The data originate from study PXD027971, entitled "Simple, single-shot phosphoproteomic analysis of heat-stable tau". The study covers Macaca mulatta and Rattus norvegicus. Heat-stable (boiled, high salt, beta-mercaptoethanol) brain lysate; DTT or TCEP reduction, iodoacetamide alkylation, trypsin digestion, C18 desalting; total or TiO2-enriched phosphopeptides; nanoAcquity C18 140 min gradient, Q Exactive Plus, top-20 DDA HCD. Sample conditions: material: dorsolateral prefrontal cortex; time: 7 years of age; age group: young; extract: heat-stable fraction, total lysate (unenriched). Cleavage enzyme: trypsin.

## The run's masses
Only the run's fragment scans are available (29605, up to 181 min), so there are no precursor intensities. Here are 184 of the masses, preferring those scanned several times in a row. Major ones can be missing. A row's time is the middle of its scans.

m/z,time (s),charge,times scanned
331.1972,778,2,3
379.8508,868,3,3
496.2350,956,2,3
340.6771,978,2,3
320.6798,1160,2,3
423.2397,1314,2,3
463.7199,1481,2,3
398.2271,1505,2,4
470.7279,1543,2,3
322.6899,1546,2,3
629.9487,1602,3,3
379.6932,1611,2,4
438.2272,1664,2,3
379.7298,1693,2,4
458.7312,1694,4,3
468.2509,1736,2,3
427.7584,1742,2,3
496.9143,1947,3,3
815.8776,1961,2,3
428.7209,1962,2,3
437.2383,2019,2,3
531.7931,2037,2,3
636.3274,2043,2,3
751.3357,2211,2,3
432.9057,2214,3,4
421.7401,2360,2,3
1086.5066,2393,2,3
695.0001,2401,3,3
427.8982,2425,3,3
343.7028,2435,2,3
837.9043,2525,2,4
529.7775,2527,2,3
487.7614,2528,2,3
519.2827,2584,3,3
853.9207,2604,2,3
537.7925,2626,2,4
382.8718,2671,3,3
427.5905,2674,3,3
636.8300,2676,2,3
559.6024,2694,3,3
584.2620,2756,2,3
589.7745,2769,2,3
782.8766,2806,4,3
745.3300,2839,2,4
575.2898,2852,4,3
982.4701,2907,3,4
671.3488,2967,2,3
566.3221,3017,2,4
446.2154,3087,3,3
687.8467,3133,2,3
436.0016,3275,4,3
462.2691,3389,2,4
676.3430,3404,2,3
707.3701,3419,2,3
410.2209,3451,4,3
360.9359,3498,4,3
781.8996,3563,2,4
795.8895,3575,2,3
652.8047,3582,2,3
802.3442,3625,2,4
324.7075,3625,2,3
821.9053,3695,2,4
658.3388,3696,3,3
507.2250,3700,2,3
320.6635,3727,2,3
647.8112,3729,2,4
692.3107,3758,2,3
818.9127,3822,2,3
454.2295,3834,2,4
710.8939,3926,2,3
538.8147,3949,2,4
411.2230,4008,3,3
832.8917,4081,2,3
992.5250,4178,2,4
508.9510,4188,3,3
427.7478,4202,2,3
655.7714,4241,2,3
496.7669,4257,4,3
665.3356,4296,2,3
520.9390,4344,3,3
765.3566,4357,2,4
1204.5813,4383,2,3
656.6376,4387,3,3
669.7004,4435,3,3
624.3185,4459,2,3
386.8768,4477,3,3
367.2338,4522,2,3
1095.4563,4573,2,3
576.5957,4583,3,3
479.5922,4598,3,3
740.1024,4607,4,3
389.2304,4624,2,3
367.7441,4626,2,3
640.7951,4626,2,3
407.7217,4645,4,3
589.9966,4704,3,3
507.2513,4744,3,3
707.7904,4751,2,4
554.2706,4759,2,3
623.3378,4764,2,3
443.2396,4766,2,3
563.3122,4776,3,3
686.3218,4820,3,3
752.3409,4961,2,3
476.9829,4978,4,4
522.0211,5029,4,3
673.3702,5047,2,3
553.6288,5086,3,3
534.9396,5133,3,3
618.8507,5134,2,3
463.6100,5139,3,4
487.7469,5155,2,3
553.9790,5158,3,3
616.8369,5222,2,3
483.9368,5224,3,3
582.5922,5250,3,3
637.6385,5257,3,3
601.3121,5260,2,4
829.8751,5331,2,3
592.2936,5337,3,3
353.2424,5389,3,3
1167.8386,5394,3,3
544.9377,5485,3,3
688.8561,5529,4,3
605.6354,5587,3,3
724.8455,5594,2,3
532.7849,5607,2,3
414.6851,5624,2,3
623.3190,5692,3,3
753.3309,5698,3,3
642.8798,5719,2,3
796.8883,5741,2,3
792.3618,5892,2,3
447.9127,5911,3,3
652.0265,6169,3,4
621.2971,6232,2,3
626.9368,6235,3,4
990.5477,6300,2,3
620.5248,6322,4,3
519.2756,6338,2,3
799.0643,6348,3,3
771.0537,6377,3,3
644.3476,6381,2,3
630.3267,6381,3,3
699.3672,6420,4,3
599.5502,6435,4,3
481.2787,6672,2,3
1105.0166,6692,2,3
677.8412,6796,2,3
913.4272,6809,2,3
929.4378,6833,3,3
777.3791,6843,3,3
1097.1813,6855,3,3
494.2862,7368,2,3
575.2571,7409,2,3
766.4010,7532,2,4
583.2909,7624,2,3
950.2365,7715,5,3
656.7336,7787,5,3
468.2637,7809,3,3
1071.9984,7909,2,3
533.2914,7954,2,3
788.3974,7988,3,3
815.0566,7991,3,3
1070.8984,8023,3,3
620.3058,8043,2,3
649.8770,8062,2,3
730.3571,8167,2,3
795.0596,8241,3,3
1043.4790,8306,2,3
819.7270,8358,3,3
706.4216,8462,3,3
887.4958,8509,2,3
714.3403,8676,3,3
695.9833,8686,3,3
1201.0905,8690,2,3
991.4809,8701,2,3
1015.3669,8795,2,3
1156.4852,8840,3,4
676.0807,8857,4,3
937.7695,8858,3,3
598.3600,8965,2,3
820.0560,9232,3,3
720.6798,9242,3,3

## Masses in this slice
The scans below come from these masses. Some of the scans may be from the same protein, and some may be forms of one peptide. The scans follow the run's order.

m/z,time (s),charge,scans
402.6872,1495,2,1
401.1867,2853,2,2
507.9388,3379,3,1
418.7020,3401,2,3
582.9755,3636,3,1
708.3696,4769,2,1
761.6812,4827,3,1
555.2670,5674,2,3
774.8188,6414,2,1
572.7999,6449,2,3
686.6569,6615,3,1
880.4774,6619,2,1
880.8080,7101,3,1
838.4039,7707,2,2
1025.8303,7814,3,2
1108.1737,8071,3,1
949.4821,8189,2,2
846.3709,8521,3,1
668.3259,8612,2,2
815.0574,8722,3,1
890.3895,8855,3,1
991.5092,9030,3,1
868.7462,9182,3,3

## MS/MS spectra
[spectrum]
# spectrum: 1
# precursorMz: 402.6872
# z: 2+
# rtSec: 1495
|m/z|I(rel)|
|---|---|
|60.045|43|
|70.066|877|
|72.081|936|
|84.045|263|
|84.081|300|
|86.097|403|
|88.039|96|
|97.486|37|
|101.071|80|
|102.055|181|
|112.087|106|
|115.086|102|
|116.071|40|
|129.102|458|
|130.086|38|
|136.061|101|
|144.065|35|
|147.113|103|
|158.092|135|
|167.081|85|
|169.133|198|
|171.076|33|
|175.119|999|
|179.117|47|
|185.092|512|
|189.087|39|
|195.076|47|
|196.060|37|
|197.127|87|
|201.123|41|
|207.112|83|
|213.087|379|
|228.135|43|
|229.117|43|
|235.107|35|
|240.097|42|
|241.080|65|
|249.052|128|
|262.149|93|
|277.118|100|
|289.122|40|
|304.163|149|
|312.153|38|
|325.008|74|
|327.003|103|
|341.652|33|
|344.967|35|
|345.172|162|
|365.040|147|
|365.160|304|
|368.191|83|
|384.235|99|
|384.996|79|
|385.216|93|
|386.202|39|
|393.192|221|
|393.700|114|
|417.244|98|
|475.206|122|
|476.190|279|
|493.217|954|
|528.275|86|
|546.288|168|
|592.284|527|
Best match: DPVQCSR - 99%
Source protein: protein deglycase (PARK7, H9FPH1)
Fragment ions:
- 175.119: y1
- 262.149: y2
- 365.160: y3
- 493.217: y4
- 592.284: y5
- 345.172: y6++
- 213.087: b2
- 312.153: b3
- 158.092: y1-NH3
- 475.206: y4-H2O
- 476.190: y4-NH3
- 195.076: b2-H2O
- 88.039: a1
- 185.092: a2
- 169.133: internal-PV-CO
- 197.127: internal-PV
- 228.135: internal-VQ
- 60.045: immonium S
- 70.066: immonium P
- 72.081: immonium V
- 84.045: immonium Q-NH3
- 101.071: immonium Q
- 112.087: immonium R-NH3

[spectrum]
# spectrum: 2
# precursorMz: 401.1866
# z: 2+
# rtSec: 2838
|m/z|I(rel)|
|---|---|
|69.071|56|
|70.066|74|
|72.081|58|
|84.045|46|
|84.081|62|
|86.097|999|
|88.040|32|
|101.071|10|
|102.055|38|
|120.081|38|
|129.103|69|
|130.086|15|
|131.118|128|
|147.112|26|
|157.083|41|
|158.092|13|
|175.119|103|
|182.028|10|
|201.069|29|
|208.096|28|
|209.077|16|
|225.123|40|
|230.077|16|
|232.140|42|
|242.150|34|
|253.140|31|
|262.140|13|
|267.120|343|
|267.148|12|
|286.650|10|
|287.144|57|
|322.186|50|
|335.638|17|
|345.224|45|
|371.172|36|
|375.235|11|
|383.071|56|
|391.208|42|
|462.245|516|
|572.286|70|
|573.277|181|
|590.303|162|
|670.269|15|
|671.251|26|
Best match: unidentified

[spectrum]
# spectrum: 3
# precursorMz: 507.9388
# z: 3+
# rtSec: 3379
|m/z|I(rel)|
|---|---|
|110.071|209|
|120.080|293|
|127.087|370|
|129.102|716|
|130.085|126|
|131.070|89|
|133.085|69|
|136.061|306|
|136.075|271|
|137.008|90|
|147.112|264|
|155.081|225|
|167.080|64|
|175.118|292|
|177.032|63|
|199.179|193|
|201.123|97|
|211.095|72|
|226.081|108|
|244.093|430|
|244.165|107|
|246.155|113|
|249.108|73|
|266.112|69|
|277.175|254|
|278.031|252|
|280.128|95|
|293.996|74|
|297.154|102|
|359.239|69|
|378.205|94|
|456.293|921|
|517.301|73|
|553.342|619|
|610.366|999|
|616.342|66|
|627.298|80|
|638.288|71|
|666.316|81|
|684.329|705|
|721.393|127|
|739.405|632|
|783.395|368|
Best match: GPSKGEAGVEGPPLAR - 99%
Source protein: Caskin-1 (CASKIN1, F6QHA2)
Fragment ions:
- 175.118: y1
- 246.155: y2
- 359.239: y3
- 456.293: y4
- 553.342: y5
- 277.175: y5++
- 610.366: y6
- 739.405: y7
- 155.081: b2
- 627.298: b7
- 684.329: b8
- 783.395: b9
- 721.393: y7-H2O
- 666.316: b8-H2O
- 127.087: a2

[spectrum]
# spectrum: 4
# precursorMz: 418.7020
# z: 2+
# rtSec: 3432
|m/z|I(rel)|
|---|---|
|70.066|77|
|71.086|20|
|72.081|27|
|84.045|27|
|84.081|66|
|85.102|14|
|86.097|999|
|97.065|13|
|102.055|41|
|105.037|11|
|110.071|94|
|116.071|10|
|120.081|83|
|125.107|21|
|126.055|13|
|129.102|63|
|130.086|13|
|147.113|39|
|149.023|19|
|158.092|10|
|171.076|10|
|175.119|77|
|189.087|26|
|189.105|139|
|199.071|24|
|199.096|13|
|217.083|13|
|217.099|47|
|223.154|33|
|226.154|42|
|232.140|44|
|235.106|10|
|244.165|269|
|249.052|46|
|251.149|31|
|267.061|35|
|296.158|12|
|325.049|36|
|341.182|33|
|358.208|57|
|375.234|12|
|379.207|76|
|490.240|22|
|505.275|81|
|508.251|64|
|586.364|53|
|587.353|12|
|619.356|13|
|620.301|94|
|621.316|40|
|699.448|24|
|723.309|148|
Best match: unknown

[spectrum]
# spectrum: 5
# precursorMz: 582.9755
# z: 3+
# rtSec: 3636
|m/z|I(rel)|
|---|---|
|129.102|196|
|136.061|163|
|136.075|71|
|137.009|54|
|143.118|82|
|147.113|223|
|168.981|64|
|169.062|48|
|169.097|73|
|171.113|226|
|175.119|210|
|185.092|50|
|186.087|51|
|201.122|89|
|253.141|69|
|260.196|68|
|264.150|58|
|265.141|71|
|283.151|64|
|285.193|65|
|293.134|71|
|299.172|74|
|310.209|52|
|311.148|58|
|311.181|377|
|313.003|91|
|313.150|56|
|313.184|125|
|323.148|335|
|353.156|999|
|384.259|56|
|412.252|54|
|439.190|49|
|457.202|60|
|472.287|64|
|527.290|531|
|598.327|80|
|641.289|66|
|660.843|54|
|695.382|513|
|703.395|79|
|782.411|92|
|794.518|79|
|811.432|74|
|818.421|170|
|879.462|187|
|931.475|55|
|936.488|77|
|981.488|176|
Best match: VAAGLPSGSAGPSPAPSPAR - 99%
Source protein: Caskin-1 (CASKIN1, F6QHA2)
Fragment ions:
- 175.119: y1
- 527.290: y5
- 264.150: y5++
- 598.327: y6
- 695.382: y7
- 782.411: y8
- 879.462: y9
- 936.488: y10
- 171.113: b2
- 299.172: b4
- 412.252: b5
- 811.432: b10
- 143.118: a2
- 384.259: a5
- 313.150: internal-SAGP
- 313.184: internal-AAGL
- 457.202: internal-PSGSAG

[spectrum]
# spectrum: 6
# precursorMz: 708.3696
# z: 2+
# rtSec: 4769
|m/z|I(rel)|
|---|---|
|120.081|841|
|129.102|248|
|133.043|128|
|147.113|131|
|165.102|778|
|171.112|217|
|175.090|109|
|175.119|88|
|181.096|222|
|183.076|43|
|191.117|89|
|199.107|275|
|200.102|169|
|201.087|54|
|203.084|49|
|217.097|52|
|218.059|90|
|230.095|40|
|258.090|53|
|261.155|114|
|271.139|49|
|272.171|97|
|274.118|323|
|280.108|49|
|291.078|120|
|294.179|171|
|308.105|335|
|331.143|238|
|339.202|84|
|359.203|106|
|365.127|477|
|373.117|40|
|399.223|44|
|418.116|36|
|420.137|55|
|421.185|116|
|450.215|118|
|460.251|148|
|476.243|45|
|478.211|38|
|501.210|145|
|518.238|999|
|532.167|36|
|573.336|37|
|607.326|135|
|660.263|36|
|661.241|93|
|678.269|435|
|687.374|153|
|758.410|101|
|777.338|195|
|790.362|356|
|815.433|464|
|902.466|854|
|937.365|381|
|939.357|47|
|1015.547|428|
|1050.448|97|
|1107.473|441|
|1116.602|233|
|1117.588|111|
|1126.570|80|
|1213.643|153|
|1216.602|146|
Best match: MAPTLSGANLTSPR - 99%
Source protein: Serine/arginine repetitive matrix 2 (SRRM2, A0A1D5RIX1)
Fragment ions:
- 175.119: y1
- 272.171: y2
- 359.203: y3
- 460.251: y4
- 573.336: y5
- 687.374: y6
- 758.410: y7
- 815.433: y8
- 902.466: y9
- 1015.547: y10
- 1116.602: y11
- 1213.643: y12
- 607.326: y12++
- 203.084: b2
- 1126.570: b12-H2O
- 175.090: a2
- 399.223: internal-PTLS
Probably mixed in: FC[Carbamidomethyl]GLC[Carbamidomethyl]VC[Carbamidomethyl]PC[Carbamidomethyl]NK (2+), giving y1 147.113, y2 261.155, b2 308.105, b3 365.127, y3 421.185, b4 478.211, y4 518.238, y5 678.269, y6 777.338, y7 937.365, y8 1050.448, y9 1107.473

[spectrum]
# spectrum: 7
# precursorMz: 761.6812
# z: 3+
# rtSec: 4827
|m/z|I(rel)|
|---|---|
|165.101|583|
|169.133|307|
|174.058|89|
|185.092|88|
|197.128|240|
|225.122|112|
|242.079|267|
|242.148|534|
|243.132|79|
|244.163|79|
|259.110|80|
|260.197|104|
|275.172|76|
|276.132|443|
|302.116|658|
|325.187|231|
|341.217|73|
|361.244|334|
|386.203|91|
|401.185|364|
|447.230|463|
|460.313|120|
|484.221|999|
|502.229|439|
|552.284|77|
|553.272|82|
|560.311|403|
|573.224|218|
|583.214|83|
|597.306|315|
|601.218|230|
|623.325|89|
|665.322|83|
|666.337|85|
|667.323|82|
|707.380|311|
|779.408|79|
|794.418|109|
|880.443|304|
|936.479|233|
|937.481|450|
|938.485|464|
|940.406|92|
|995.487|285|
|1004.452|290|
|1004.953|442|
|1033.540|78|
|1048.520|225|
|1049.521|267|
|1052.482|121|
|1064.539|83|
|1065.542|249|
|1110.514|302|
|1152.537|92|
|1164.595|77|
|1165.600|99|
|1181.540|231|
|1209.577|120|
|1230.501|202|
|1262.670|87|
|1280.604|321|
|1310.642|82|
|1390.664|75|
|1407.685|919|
Best match: FQSDSSSHPTVDSNSFLGQSR - 99%
Source protein: Serine/arginine repetitive matrix 2 (SRRM2, A0A1D5RIX1)
Fragment ions:
- 447.230: y4
- 560.311: y5
- 707.380: y6
- 794.418: y7
- 995.487: y9
- 1110.514: y10
- 1209.577: y11
- 1310.642: y12
- 1407.685: y13
- 1004.452: y19++
- 276.132: b2
- 1390.664: y13-NH3
- 259.110: b2-NH3
- 386.203: internal-LGQS
- 1004.953: y19++ 13C

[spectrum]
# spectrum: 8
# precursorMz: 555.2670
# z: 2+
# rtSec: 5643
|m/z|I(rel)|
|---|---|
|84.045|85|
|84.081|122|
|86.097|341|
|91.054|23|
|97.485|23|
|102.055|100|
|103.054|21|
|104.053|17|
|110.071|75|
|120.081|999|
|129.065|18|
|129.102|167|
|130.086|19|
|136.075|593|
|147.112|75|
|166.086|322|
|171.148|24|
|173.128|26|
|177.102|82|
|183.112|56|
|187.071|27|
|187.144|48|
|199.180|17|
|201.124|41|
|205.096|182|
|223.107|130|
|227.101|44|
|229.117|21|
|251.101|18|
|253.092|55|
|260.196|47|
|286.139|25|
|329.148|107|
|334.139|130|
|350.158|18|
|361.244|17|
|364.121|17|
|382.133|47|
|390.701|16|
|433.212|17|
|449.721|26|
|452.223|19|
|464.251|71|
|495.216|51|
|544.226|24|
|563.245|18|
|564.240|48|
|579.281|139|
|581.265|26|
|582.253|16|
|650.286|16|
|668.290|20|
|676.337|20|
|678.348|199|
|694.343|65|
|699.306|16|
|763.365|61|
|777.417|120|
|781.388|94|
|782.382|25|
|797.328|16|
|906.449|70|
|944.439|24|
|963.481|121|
Best match: AKHDELSYF - 99%
Source protein: Cystatin-B (CSTB, H9EXJ7)
Fragment ions:
- 166.086: y1
- 329.148: y2
- 452.223: b4
- 581.265: b5
- 694.343: b6
- 781.388: b7
- 944.439: b8
- 183.112: b2-NH3
- 564.240: b5-NH3
- 676.337: b6-H2O
- 763.365: b7-H2O
- 173.128: internal-LS-CO
- 201.124: internal-LS
- 223.107: internal-SY-CO
- 251.101: internal-SY
- 253.092: internal-HD
- 364.121: internal-HDE-H2O
- 382.133: internal-HDE
- 495.216: internal-HDEL
- 84.045: immonium E-H2O
- 84.081: immonium K-NH3
- 86.097: immonium L/I
- 102.055: immonium E
- 110.071: immonium H
- 120.081: immonium F
- 136.075: immonium Y

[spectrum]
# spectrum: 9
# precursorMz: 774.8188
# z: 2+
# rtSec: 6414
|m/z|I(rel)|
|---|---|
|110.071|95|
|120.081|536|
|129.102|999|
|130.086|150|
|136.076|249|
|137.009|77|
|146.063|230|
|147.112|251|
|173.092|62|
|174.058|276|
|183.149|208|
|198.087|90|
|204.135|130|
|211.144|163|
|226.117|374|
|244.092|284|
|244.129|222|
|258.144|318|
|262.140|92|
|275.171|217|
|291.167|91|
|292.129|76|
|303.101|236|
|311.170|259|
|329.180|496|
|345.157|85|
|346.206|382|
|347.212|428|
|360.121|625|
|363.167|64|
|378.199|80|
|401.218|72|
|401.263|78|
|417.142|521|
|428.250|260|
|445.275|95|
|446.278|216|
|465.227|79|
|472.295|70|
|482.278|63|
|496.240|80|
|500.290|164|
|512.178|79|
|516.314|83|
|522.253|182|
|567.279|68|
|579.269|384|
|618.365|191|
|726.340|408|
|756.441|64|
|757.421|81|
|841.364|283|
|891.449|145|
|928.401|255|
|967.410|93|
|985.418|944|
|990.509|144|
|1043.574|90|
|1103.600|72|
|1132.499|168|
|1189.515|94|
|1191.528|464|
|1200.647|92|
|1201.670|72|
Best match: [Acetyl]-MEGGFGSDFGGSSSGK - 99%
Source protein: Mitochondrial import inner membrane translocase subunit (TIMM13, F6R7Z6)
Fragment ions:
- 147.112: y1
- 204.135: y2
- 291.167: y3
- 378.199: y4
- 465.227: y5
- 522.253: y6
- 579.269: y7
- 726.340: y8
- 841.364: y9
- 928.401: y10
- 985.418: y11
- 1132.499: y12
- 1189.515: y13
- 174.058: b1
- 303.101: b2
- 360.121: b3
- 417.142: b4
- 129.102: y1-H2O
- 130.086: y1-NH3
- 967.410: y11-H2O
- 146.063: a1
- 244.092: internal-EGG
- 292.129: internal-FGS
- 120.081: immonium F

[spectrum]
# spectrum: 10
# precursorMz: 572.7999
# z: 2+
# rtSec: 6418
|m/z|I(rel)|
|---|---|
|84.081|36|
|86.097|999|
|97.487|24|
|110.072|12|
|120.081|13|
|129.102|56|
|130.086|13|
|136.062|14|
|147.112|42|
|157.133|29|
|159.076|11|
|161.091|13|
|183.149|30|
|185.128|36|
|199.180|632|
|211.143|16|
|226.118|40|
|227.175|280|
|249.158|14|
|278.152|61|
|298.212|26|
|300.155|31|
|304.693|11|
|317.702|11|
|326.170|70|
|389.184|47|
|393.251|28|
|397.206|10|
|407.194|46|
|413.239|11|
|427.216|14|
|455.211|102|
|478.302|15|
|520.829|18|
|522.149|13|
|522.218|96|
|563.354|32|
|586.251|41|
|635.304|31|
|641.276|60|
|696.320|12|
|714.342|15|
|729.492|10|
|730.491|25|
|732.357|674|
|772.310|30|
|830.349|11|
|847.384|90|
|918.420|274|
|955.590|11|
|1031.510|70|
Best match: ILADPLDEMK - 99%
Source protein: Reticulon (RTN1, I2CY00)
Fragment ions:
- 147.112: y1
- 278.152: y2
- 407.194: y3
- 522.218: y4
- 635.304: y5
- 732.357: y6
- 847.384: y7
- 918.420: y8
- 1031.510: y9
- 227.175: b2
- 298.212: b3
- 413.239: b4
- 129.102: y1-H2O
- 130.086: y1-NH3
- 389.184: y3-H2O
- 714.342: y6-H2O
- 830.349: y7-NH3
- 199.180: a2
- 157.133: internal-LA-CO
- 183.149: internal-PL-CO
- 185.128: internal-LA
- 211.143: internal-PL
- 300.155: internal-LAD
- 326.170: internal-DPL
- 397.206: internal-LADP
- 455.211: internal-PLDE
- 586.251: internal-PLDEM
- 84.081: immonium K-NH3
- 86.097: immonium L/I

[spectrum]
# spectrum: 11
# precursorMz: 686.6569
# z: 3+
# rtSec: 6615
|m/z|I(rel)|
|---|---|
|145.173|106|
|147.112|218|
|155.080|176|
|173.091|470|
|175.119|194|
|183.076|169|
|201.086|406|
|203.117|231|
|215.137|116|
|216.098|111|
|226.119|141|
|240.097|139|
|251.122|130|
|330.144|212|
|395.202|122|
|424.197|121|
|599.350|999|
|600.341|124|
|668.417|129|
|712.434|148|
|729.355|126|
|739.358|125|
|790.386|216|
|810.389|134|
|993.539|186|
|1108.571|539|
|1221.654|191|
Best match: EAFMDNEIDGSHLPNLQK - 90%
Source protein: SH3 and multiple ankyrin repeat domains 2 (EGK_05888, G7NBN5)
Fragment ions:
- 147.112: y1
- 599.350: y5
- 712.434: y6
- 993.539: y9
- 1108.571: y10
- 1221.654: y11
- 790.386: y14++
- 201.086: b2
- 183.076: b2-H2O
- 330.144: b3-H2O
- 173.091: a2
- 395.202: internal-GSHL

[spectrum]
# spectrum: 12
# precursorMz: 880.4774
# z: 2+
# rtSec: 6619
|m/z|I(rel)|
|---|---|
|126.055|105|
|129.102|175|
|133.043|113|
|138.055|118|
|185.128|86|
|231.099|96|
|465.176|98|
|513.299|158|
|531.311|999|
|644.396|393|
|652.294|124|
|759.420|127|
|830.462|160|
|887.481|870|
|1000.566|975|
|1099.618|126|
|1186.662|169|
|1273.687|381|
Best match: LASTNSSVLGADLPSSLK - 99%
Source protein: Treacle ribosome biogenesis factor 1 (TCOF1, A0A5F8AIZ1)
Fragment ions:
- 531.311: y5
- 644.396: y6
- 759.420: y7
- 830.462: y8
- 887.481: y9
- 1000.566: y10
- 1186.662: y12
- 1273.687: y13
- 185.128: b2
- 129.102: y1-H2O
- 513.299: y5-H2O

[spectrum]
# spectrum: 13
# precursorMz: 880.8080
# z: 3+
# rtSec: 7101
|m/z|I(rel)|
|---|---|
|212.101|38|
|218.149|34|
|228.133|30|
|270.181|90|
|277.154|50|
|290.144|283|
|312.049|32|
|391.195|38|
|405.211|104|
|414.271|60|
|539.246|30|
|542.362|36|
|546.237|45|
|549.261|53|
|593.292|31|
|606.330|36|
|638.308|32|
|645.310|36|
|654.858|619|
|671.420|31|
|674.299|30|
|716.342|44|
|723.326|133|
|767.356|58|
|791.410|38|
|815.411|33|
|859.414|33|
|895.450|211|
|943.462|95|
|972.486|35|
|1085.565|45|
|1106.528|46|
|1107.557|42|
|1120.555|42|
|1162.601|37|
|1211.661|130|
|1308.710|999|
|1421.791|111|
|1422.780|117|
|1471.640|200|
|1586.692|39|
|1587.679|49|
Best match: VAVSTEEVQYLIPPESQVEKPVAK - 99%
Source protein: Coiled-coil domain containing 32 (CCDC32, A0A1D5QJD9)
Fragment ions:
- 218.149: y2
- 414.271: y4
- 542.362: y5
- 1211.661: y11
- 606.330: y11++
- 1308.710: y12
- 654.858: y12++
- 1421.791: y13
- 270.181: b3
- 716.342: b7
- 815.411: b8
- 943.462: b9
- 1106.528: b10
- 1162.601: b21++
- 228.133: internal-VQ
- 277.154: internal-YL
- 391.195: internal-VQY
- 405.211: internal-QYL
- 539.246: internal-PPESQ
- 638.308: internal-PPESQV

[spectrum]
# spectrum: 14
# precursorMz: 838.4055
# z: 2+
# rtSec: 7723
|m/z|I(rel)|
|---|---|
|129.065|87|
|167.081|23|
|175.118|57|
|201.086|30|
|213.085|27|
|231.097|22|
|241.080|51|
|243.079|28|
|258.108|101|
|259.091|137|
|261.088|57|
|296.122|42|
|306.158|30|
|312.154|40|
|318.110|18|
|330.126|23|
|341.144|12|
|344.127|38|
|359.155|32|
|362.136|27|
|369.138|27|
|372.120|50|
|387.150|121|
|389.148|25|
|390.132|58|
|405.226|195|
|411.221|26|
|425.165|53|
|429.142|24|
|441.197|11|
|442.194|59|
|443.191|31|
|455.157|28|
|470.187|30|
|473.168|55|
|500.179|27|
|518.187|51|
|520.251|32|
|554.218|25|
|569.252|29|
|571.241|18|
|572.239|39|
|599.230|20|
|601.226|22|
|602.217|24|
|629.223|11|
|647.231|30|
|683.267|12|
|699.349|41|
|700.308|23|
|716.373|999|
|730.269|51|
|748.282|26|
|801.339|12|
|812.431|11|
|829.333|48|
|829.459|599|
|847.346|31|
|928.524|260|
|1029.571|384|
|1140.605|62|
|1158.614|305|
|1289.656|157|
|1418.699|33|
Best match: GAEEMETVIPVDVMR - 99%
Source protein: protein deglycase (PARK7, H9FPH1)
Fragment ions:
- 175.118: y1
- 306.158: y2
- 405.226: y3
- 520.251: y4
- 716.373: y6
- 829.459: y7
- 928.524: y8
- 1029.571: y9
- 1158.614: y10
- 1289.656: y11
- 1418.699: y12
- 129.065: b2
- 258.108: b3
- 387.150: b4
- 518.187: b5
- 647.231: b6
- 748.282: b7
- 847.346: b8
- 699.349: y6-NH3
- 812.431: y7-NH3
- 1140.605: y10-H2O
- 369.138: b4-H2O
- 500.179: b5-H2O
- 629.223: b6-H2O
- 730.269: b7-H2O
- 829.333: b8-H2O
- 359.155: a4
- 201.086: internal-AE
- 213.085: internal-ET-H2O
- 231.097: internal-ET
- 241.080: internal-EE-H2O
- 243.079: internal-EM-H2O
- 259.091: internal-EE
- 261.088: internal-EM
- 312.154: internal-PVD
- 330.126: internal-AEE
- 344.127: internal-MET-H2O
- 362.136: internal-MET
- 372.120: internal-EEM-H2O
- 390.132: internal-EEM
- 411.221: internal-PVDV

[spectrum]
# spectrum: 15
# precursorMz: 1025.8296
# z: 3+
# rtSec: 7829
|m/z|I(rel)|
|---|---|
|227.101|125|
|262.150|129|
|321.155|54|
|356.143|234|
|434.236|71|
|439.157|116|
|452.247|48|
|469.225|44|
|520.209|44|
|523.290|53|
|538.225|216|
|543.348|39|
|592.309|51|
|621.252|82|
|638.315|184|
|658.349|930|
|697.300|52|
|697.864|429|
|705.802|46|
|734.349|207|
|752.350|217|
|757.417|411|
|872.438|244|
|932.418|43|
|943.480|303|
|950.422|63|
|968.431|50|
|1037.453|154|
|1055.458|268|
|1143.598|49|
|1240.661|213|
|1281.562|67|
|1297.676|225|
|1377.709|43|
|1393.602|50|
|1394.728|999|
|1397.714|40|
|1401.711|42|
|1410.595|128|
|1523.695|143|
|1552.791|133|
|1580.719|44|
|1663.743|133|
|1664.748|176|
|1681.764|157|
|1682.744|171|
Best match: EN[Deamidated]GHVTISESPEELGTPGPSLADVPGLESR - 95%
Source protein: Reticulon (RTN1, I2CY00)
Fragment ions:
- 262.150: y2
- 658.349: y6
- 757.417: y7
- 872.438: y8
- 943.480: y9
- 1143.598: y11
- 1240.661: y12
- 1297.676: y13
- 1394.728: y14
- 697.864: y14++
- 1552.791: y16
- 439.157: b4
- 538.225: b5
- 752.350: b7
- 968.431: b9
- 1055.458: b10
- 1281.562: b12
- 1410.595: b13
- 705.802: b13++
- 1523.695: b14
- 1580.719: b15
- 1681.764: b16
- 1377.709: y14-NH3
- 520.209: b5-H2O
- 621.252: b6-H2O
- 734.349: b7-H2O
- 950.422: b9-H2O
- 1037.453: b10-H2O
- 697.300: b13-NH3++
- 1663.743: b16-H2O
- 1664.748: b16-NH3
- 227.101: internal-PE
- 356.143: internal-PEE
- 452.247: internal-PGPSL
- 469.225: internal-PEEL
- 523.290: internal-PGPSLA

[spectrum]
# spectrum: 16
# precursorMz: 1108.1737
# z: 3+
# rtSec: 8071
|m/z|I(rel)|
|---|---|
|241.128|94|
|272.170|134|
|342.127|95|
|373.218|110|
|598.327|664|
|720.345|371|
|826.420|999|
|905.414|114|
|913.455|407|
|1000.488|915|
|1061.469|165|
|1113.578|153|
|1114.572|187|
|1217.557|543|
Best match: TRPSMFPEDGVFADEDSAEQLSSPMPGATPR - 90%
Source protein: SH3 and multiple ankyrin repeat domains 2 (EGK_05888, G7NBN5)
Fragment ions:
- 272.170: y2
- 373.218: y3
- 598.327: y6
- 826.420: y8
- 913.455: y9
- 1000.488: y10
- 1113.578: y11
- 720.345: b6
- 1061.469: b9
- 1217.557: b11
- 241.128: b2-NH3
- 342.127: internal-PED

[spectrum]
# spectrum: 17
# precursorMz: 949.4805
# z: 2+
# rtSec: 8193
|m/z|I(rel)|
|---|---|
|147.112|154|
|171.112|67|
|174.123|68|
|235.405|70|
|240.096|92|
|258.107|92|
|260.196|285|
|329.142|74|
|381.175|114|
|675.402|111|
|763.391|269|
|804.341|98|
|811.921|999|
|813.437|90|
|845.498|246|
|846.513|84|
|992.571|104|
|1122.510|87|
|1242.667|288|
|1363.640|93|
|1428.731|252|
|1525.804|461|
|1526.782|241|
Best match: SSTPPGESYFGLSSLQLK - 99%
Source protein: Serine/arginine repetitive matrix 2 (SRRM2, A0A1D5RIX1)
Fragment ions:
- 147.112: y1
- 260.196: y2
- 675.402: y6
- 845.498: y8
- 992.571: y9
- 1242.667: y11
- 1428.731: y13
- 763.391: y14++
- 811.921: y15++
- 258.107: b3-H2O
- 171.112: internal-GL
- 381.175: internal-PPGE

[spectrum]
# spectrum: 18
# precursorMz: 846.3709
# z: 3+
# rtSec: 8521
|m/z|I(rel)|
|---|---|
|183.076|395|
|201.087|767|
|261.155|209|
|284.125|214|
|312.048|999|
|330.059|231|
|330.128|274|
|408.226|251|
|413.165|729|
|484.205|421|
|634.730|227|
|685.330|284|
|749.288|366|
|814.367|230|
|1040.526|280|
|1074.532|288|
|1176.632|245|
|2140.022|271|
Best match: S[Phospho]AETATGPTEDQ[Deamidated]VEILEYNFNK - 40%; or S[Phospho]AETATGPTEDQVEILEYNFNK at M+1 - 10%
The 1 Da shift has two readings: isotope or deamidation.
Source protein: Homeodomain-only protein (HOPX, F7EU22), if the peptide is right
Fragment ions under the best match:
- 261.155: y2
- 408.226: y3
- 685.330: y5
- 814.367: y6
- 1040.526: y8

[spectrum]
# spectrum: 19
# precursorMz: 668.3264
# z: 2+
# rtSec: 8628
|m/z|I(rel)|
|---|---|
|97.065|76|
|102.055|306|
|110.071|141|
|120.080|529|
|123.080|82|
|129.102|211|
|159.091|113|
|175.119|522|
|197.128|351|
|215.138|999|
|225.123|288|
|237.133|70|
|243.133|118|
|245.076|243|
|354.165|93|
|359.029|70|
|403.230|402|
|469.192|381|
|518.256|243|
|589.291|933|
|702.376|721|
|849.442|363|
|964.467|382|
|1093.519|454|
Best match: ELEDFIADLDR - 99%
Source protein: Regulator of cell cycle (RGCC, F6PM60)
Fragment ions:
- 175.119: y1
- 403.230: y3
- 518.256: y4
- 589.291: y5
- 702.376: y6
- 849.442: y7
- 964.467: y8
- 1093.519: y9
- 243.133: b2
- 225.123: b2-H2O
- 354.165: b3-H2O
- 469.192: b4-H2O
- 102.055: a1
- 215.138: a2
- 245.076: internal-ED
- 120.080: immonium F

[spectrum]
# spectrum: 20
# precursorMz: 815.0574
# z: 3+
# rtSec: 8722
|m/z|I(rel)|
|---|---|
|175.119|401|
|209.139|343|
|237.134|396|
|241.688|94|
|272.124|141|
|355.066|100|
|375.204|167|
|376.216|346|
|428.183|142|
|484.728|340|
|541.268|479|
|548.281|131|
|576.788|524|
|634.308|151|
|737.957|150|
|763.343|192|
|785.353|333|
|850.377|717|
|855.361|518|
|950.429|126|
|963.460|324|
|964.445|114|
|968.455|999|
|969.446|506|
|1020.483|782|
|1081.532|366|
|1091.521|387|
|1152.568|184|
Best match: HPDSTTLCLIAAEAGLSEEETQK - 99%
Source protein: Homeodomain-only protein (HOPX, F7EU22)
Fragment ions:
- 376.216: y3
- 634.308: y5
- 763.343: y6
- 850.377: y7
- 963.460: y8
- 1020.483: y9
- 1091.521: y10
- 855.361: b8
- 428.183: b8++
- 968.455: b9
- 484.728: b9++
- 1081.532: b10
- 541.268: b10++
- 1152.568: b11
- 576.788: b11++
- 950.429: b9-H2O
- 272.124: internal-AAE

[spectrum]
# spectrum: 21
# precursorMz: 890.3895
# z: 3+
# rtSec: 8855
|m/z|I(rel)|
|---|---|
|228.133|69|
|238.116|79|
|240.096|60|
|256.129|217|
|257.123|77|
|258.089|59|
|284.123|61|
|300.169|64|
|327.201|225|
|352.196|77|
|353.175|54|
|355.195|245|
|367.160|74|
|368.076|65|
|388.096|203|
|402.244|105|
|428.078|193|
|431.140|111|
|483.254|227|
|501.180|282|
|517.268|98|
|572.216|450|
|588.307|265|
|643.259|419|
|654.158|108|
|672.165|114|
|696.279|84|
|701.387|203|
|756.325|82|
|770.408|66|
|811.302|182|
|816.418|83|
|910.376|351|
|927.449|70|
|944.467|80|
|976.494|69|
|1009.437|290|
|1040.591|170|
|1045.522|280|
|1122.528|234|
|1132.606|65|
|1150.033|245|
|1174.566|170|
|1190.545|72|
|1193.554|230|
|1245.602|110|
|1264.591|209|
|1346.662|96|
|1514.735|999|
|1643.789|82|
Best match: [Acetyl]-MMC[Carbamidomethyl]GAPS[Phospho]AVQPATAETQDIADQVR - 90%
Source protein: Cystatin-B (CSTB, H9EXJ7)
Fragment ions:
- 402.244: y3
- 517.268: y4
- 588.307: y5
- 701.387: y6
- 816.418: y7
- 944.467: y8
- 1045.522: y9
- 1174.566: y10
- 1245.602: y11
- 1514.735: y14
- 927.449: y8-NH3

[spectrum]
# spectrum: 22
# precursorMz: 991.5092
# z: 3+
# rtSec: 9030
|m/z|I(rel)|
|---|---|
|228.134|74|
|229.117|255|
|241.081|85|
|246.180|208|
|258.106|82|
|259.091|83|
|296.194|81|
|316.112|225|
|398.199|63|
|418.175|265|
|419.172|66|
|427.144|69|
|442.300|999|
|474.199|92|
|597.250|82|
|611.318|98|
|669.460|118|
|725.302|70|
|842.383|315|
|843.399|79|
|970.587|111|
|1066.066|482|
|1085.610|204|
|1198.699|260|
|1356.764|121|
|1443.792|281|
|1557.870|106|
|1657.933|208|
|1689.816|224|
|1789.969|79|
Best match: VEEGEANLPSSAMTLSSAIDSVDKVPVVK - 90%
Source protein: Putative monooxygenase p33MONOX (KIAA1191, A0A1D5QAK4)
Fragment ions:
- 246.180: y2
- 442.300: y4
- 669.460: y6
- 970.587: y9
- 1085.610: y10
- 1198.699: y11
- 1356.764: y13
- 1443.792: y14
- 1657.933: y16
- 1066.066: y21++
- 229.117: b2
- 842.383: b8
- 597.250: b6-H2O
- 228.134: internal-NL
- 241.081: internal-EE-H2O
- 258.106: internal-GEA
- 259.091: internal-EE
- 296.194: internal-VPV
- 316.112: internal-EEG
- 474.199: internal-PSSAM

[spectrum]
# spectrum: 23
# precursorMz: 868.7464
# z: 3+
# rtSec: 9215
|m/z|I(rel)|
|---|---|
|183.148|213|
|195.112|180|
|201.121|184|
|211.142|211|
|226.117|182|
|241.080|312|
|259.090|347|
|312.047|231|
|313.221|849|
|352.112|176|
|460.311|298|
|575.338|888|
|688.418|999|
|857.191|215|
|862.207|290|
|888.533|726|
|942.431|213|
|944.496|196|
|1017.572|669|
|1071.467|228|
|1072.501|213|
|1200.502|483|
Best match: KAIPAGCGDEEEEEEESILDTVLK - 90%
Source protein: Complexin-2 (Cplx2, P84087, Rattus norvegicus)
Fragment ions:
- 460.311: y4
- 575.338: y5
- 688.418: y6
- 888.533: y8
- 1017.572: y9
- 313.221: b3
- 942.431: b10
- 1071.467: b11
- 1200.502: b12
- 183.148: internal-IP-CO
- 201.121: internal-SI
- 211.142: internal-IP
- 226.117: internal-PAG
- 241.080: internal-EE-H2O
- 259.090: internal-EE

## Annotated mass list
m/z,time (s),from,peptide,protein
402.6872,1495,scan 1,DPVQCSR,PARK7
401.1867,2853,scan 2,unknown,-
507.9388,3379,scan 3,GPSKGEAGVEGPPLAR,CASKIN1
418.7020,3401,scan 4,unknown,-
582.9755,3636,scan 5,VAAGLPSGSAGPSPAPSPAR,CASKIN1
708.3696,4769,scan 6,MAPTLSGANLTSPR,SRRM2
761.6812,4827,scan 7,FQSDSSSHPTVDSNSFLGQSR,SRRM2
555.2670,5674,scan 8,AKHDELSYF,CSTB
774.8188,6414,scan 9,[Acetyl]-MEGGFGSDFGGSSSGK,TIMM13
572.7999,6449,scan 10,ILADPLDEMK,RTN1
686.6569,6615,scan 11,EAFMDNEIDGSHLPNLQK,SH3 and multiple ankyrin repeat domains 2 (G7NBN5)
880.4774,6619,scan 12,LASTNSSVLGADLPSSLK,TCOF1
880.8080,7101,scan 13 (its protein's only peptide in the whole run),VAVSTEEVQYLIPPESQVEKPVAK,CCDC32 (rests on one peptide)
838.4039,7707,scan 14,GAEEMETVIPVDVMR,PARK7
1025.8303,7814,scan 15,EN[Deamidated]GHVTISESPEELGTPGPSLADVPGLESR,RTN1
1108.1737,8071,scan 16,TRPSMFPEDGVFADEDSAEQLSSPMPGATPR,SH3 and multiple ankyrin repeat domains 2 (G7NBN5)
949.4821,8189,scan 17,SSTPPGESYFGLSSLQLK,SRRM2
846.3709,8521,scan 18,S[Phospho]AETATGPTEDQ[Deamidated]VEILEYNFNK (only a guess),"HOPX, if the peptide is right"
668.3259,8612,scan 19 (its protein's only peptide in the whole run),ELEDFIADLDR,RGCC (rests on one peptide)
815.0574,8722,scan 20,HPDSTTLCLIAAEAGLSEEETQK,HOPX
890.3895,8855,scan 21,[Acetyl]-MMC[Carbamidomethyl]GAPS[Phospho]AVQPATAETQDIADQVR,CSTB
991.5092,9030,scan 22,VEEGEANLPSSAMTLSSAIDSVDKVPVVK,Putative monooxygenase p33MONOX (A0A1D5QAK4)
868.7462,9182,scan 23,KAIPAGCGDEEEEEEESILDTVLK,Cplx2

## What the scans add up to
- Scans 1 and 14: 2 peptides of protein deglycase (PARK7, H9FPH1). These scans cover residues 13-27 and 42-48 of its 189 residues.
- Scans 3 and 5: 2 peptides of Caskin-1 (CASKIN1, F6QHA2). These scans cover residues 1102-1117 and 1286-1305 of its 1428 residues.
- Scans 6, 7 and 17: 3 peptides of Serine/arginine repetitive matrix 2 (SRRM2, A0A1D5RIX1). These scans cover residues 1041-1058, 1138-1158 and 2371-2384 of its 2752 residues.
- Scans 8 and 21: 2 peptides of Cystatin-B (CSTB, H9EXJ7). These scans cover residues 1-24 and 90-98 of its 98 residues.
- Scans 10 and 15: 2 peptides of Reticulon (RTN1, I2CY00). These scans cover residues 130-159 and 181-190 of its 776 residues.
- Scans 11 and 16: 2 peptides of SH3 and multiple ankyrin repeat domains 2 (EGK_05888, G7NBN5). These scans cover residues 1114-1144 and 1798-1815 of its 1842 residues.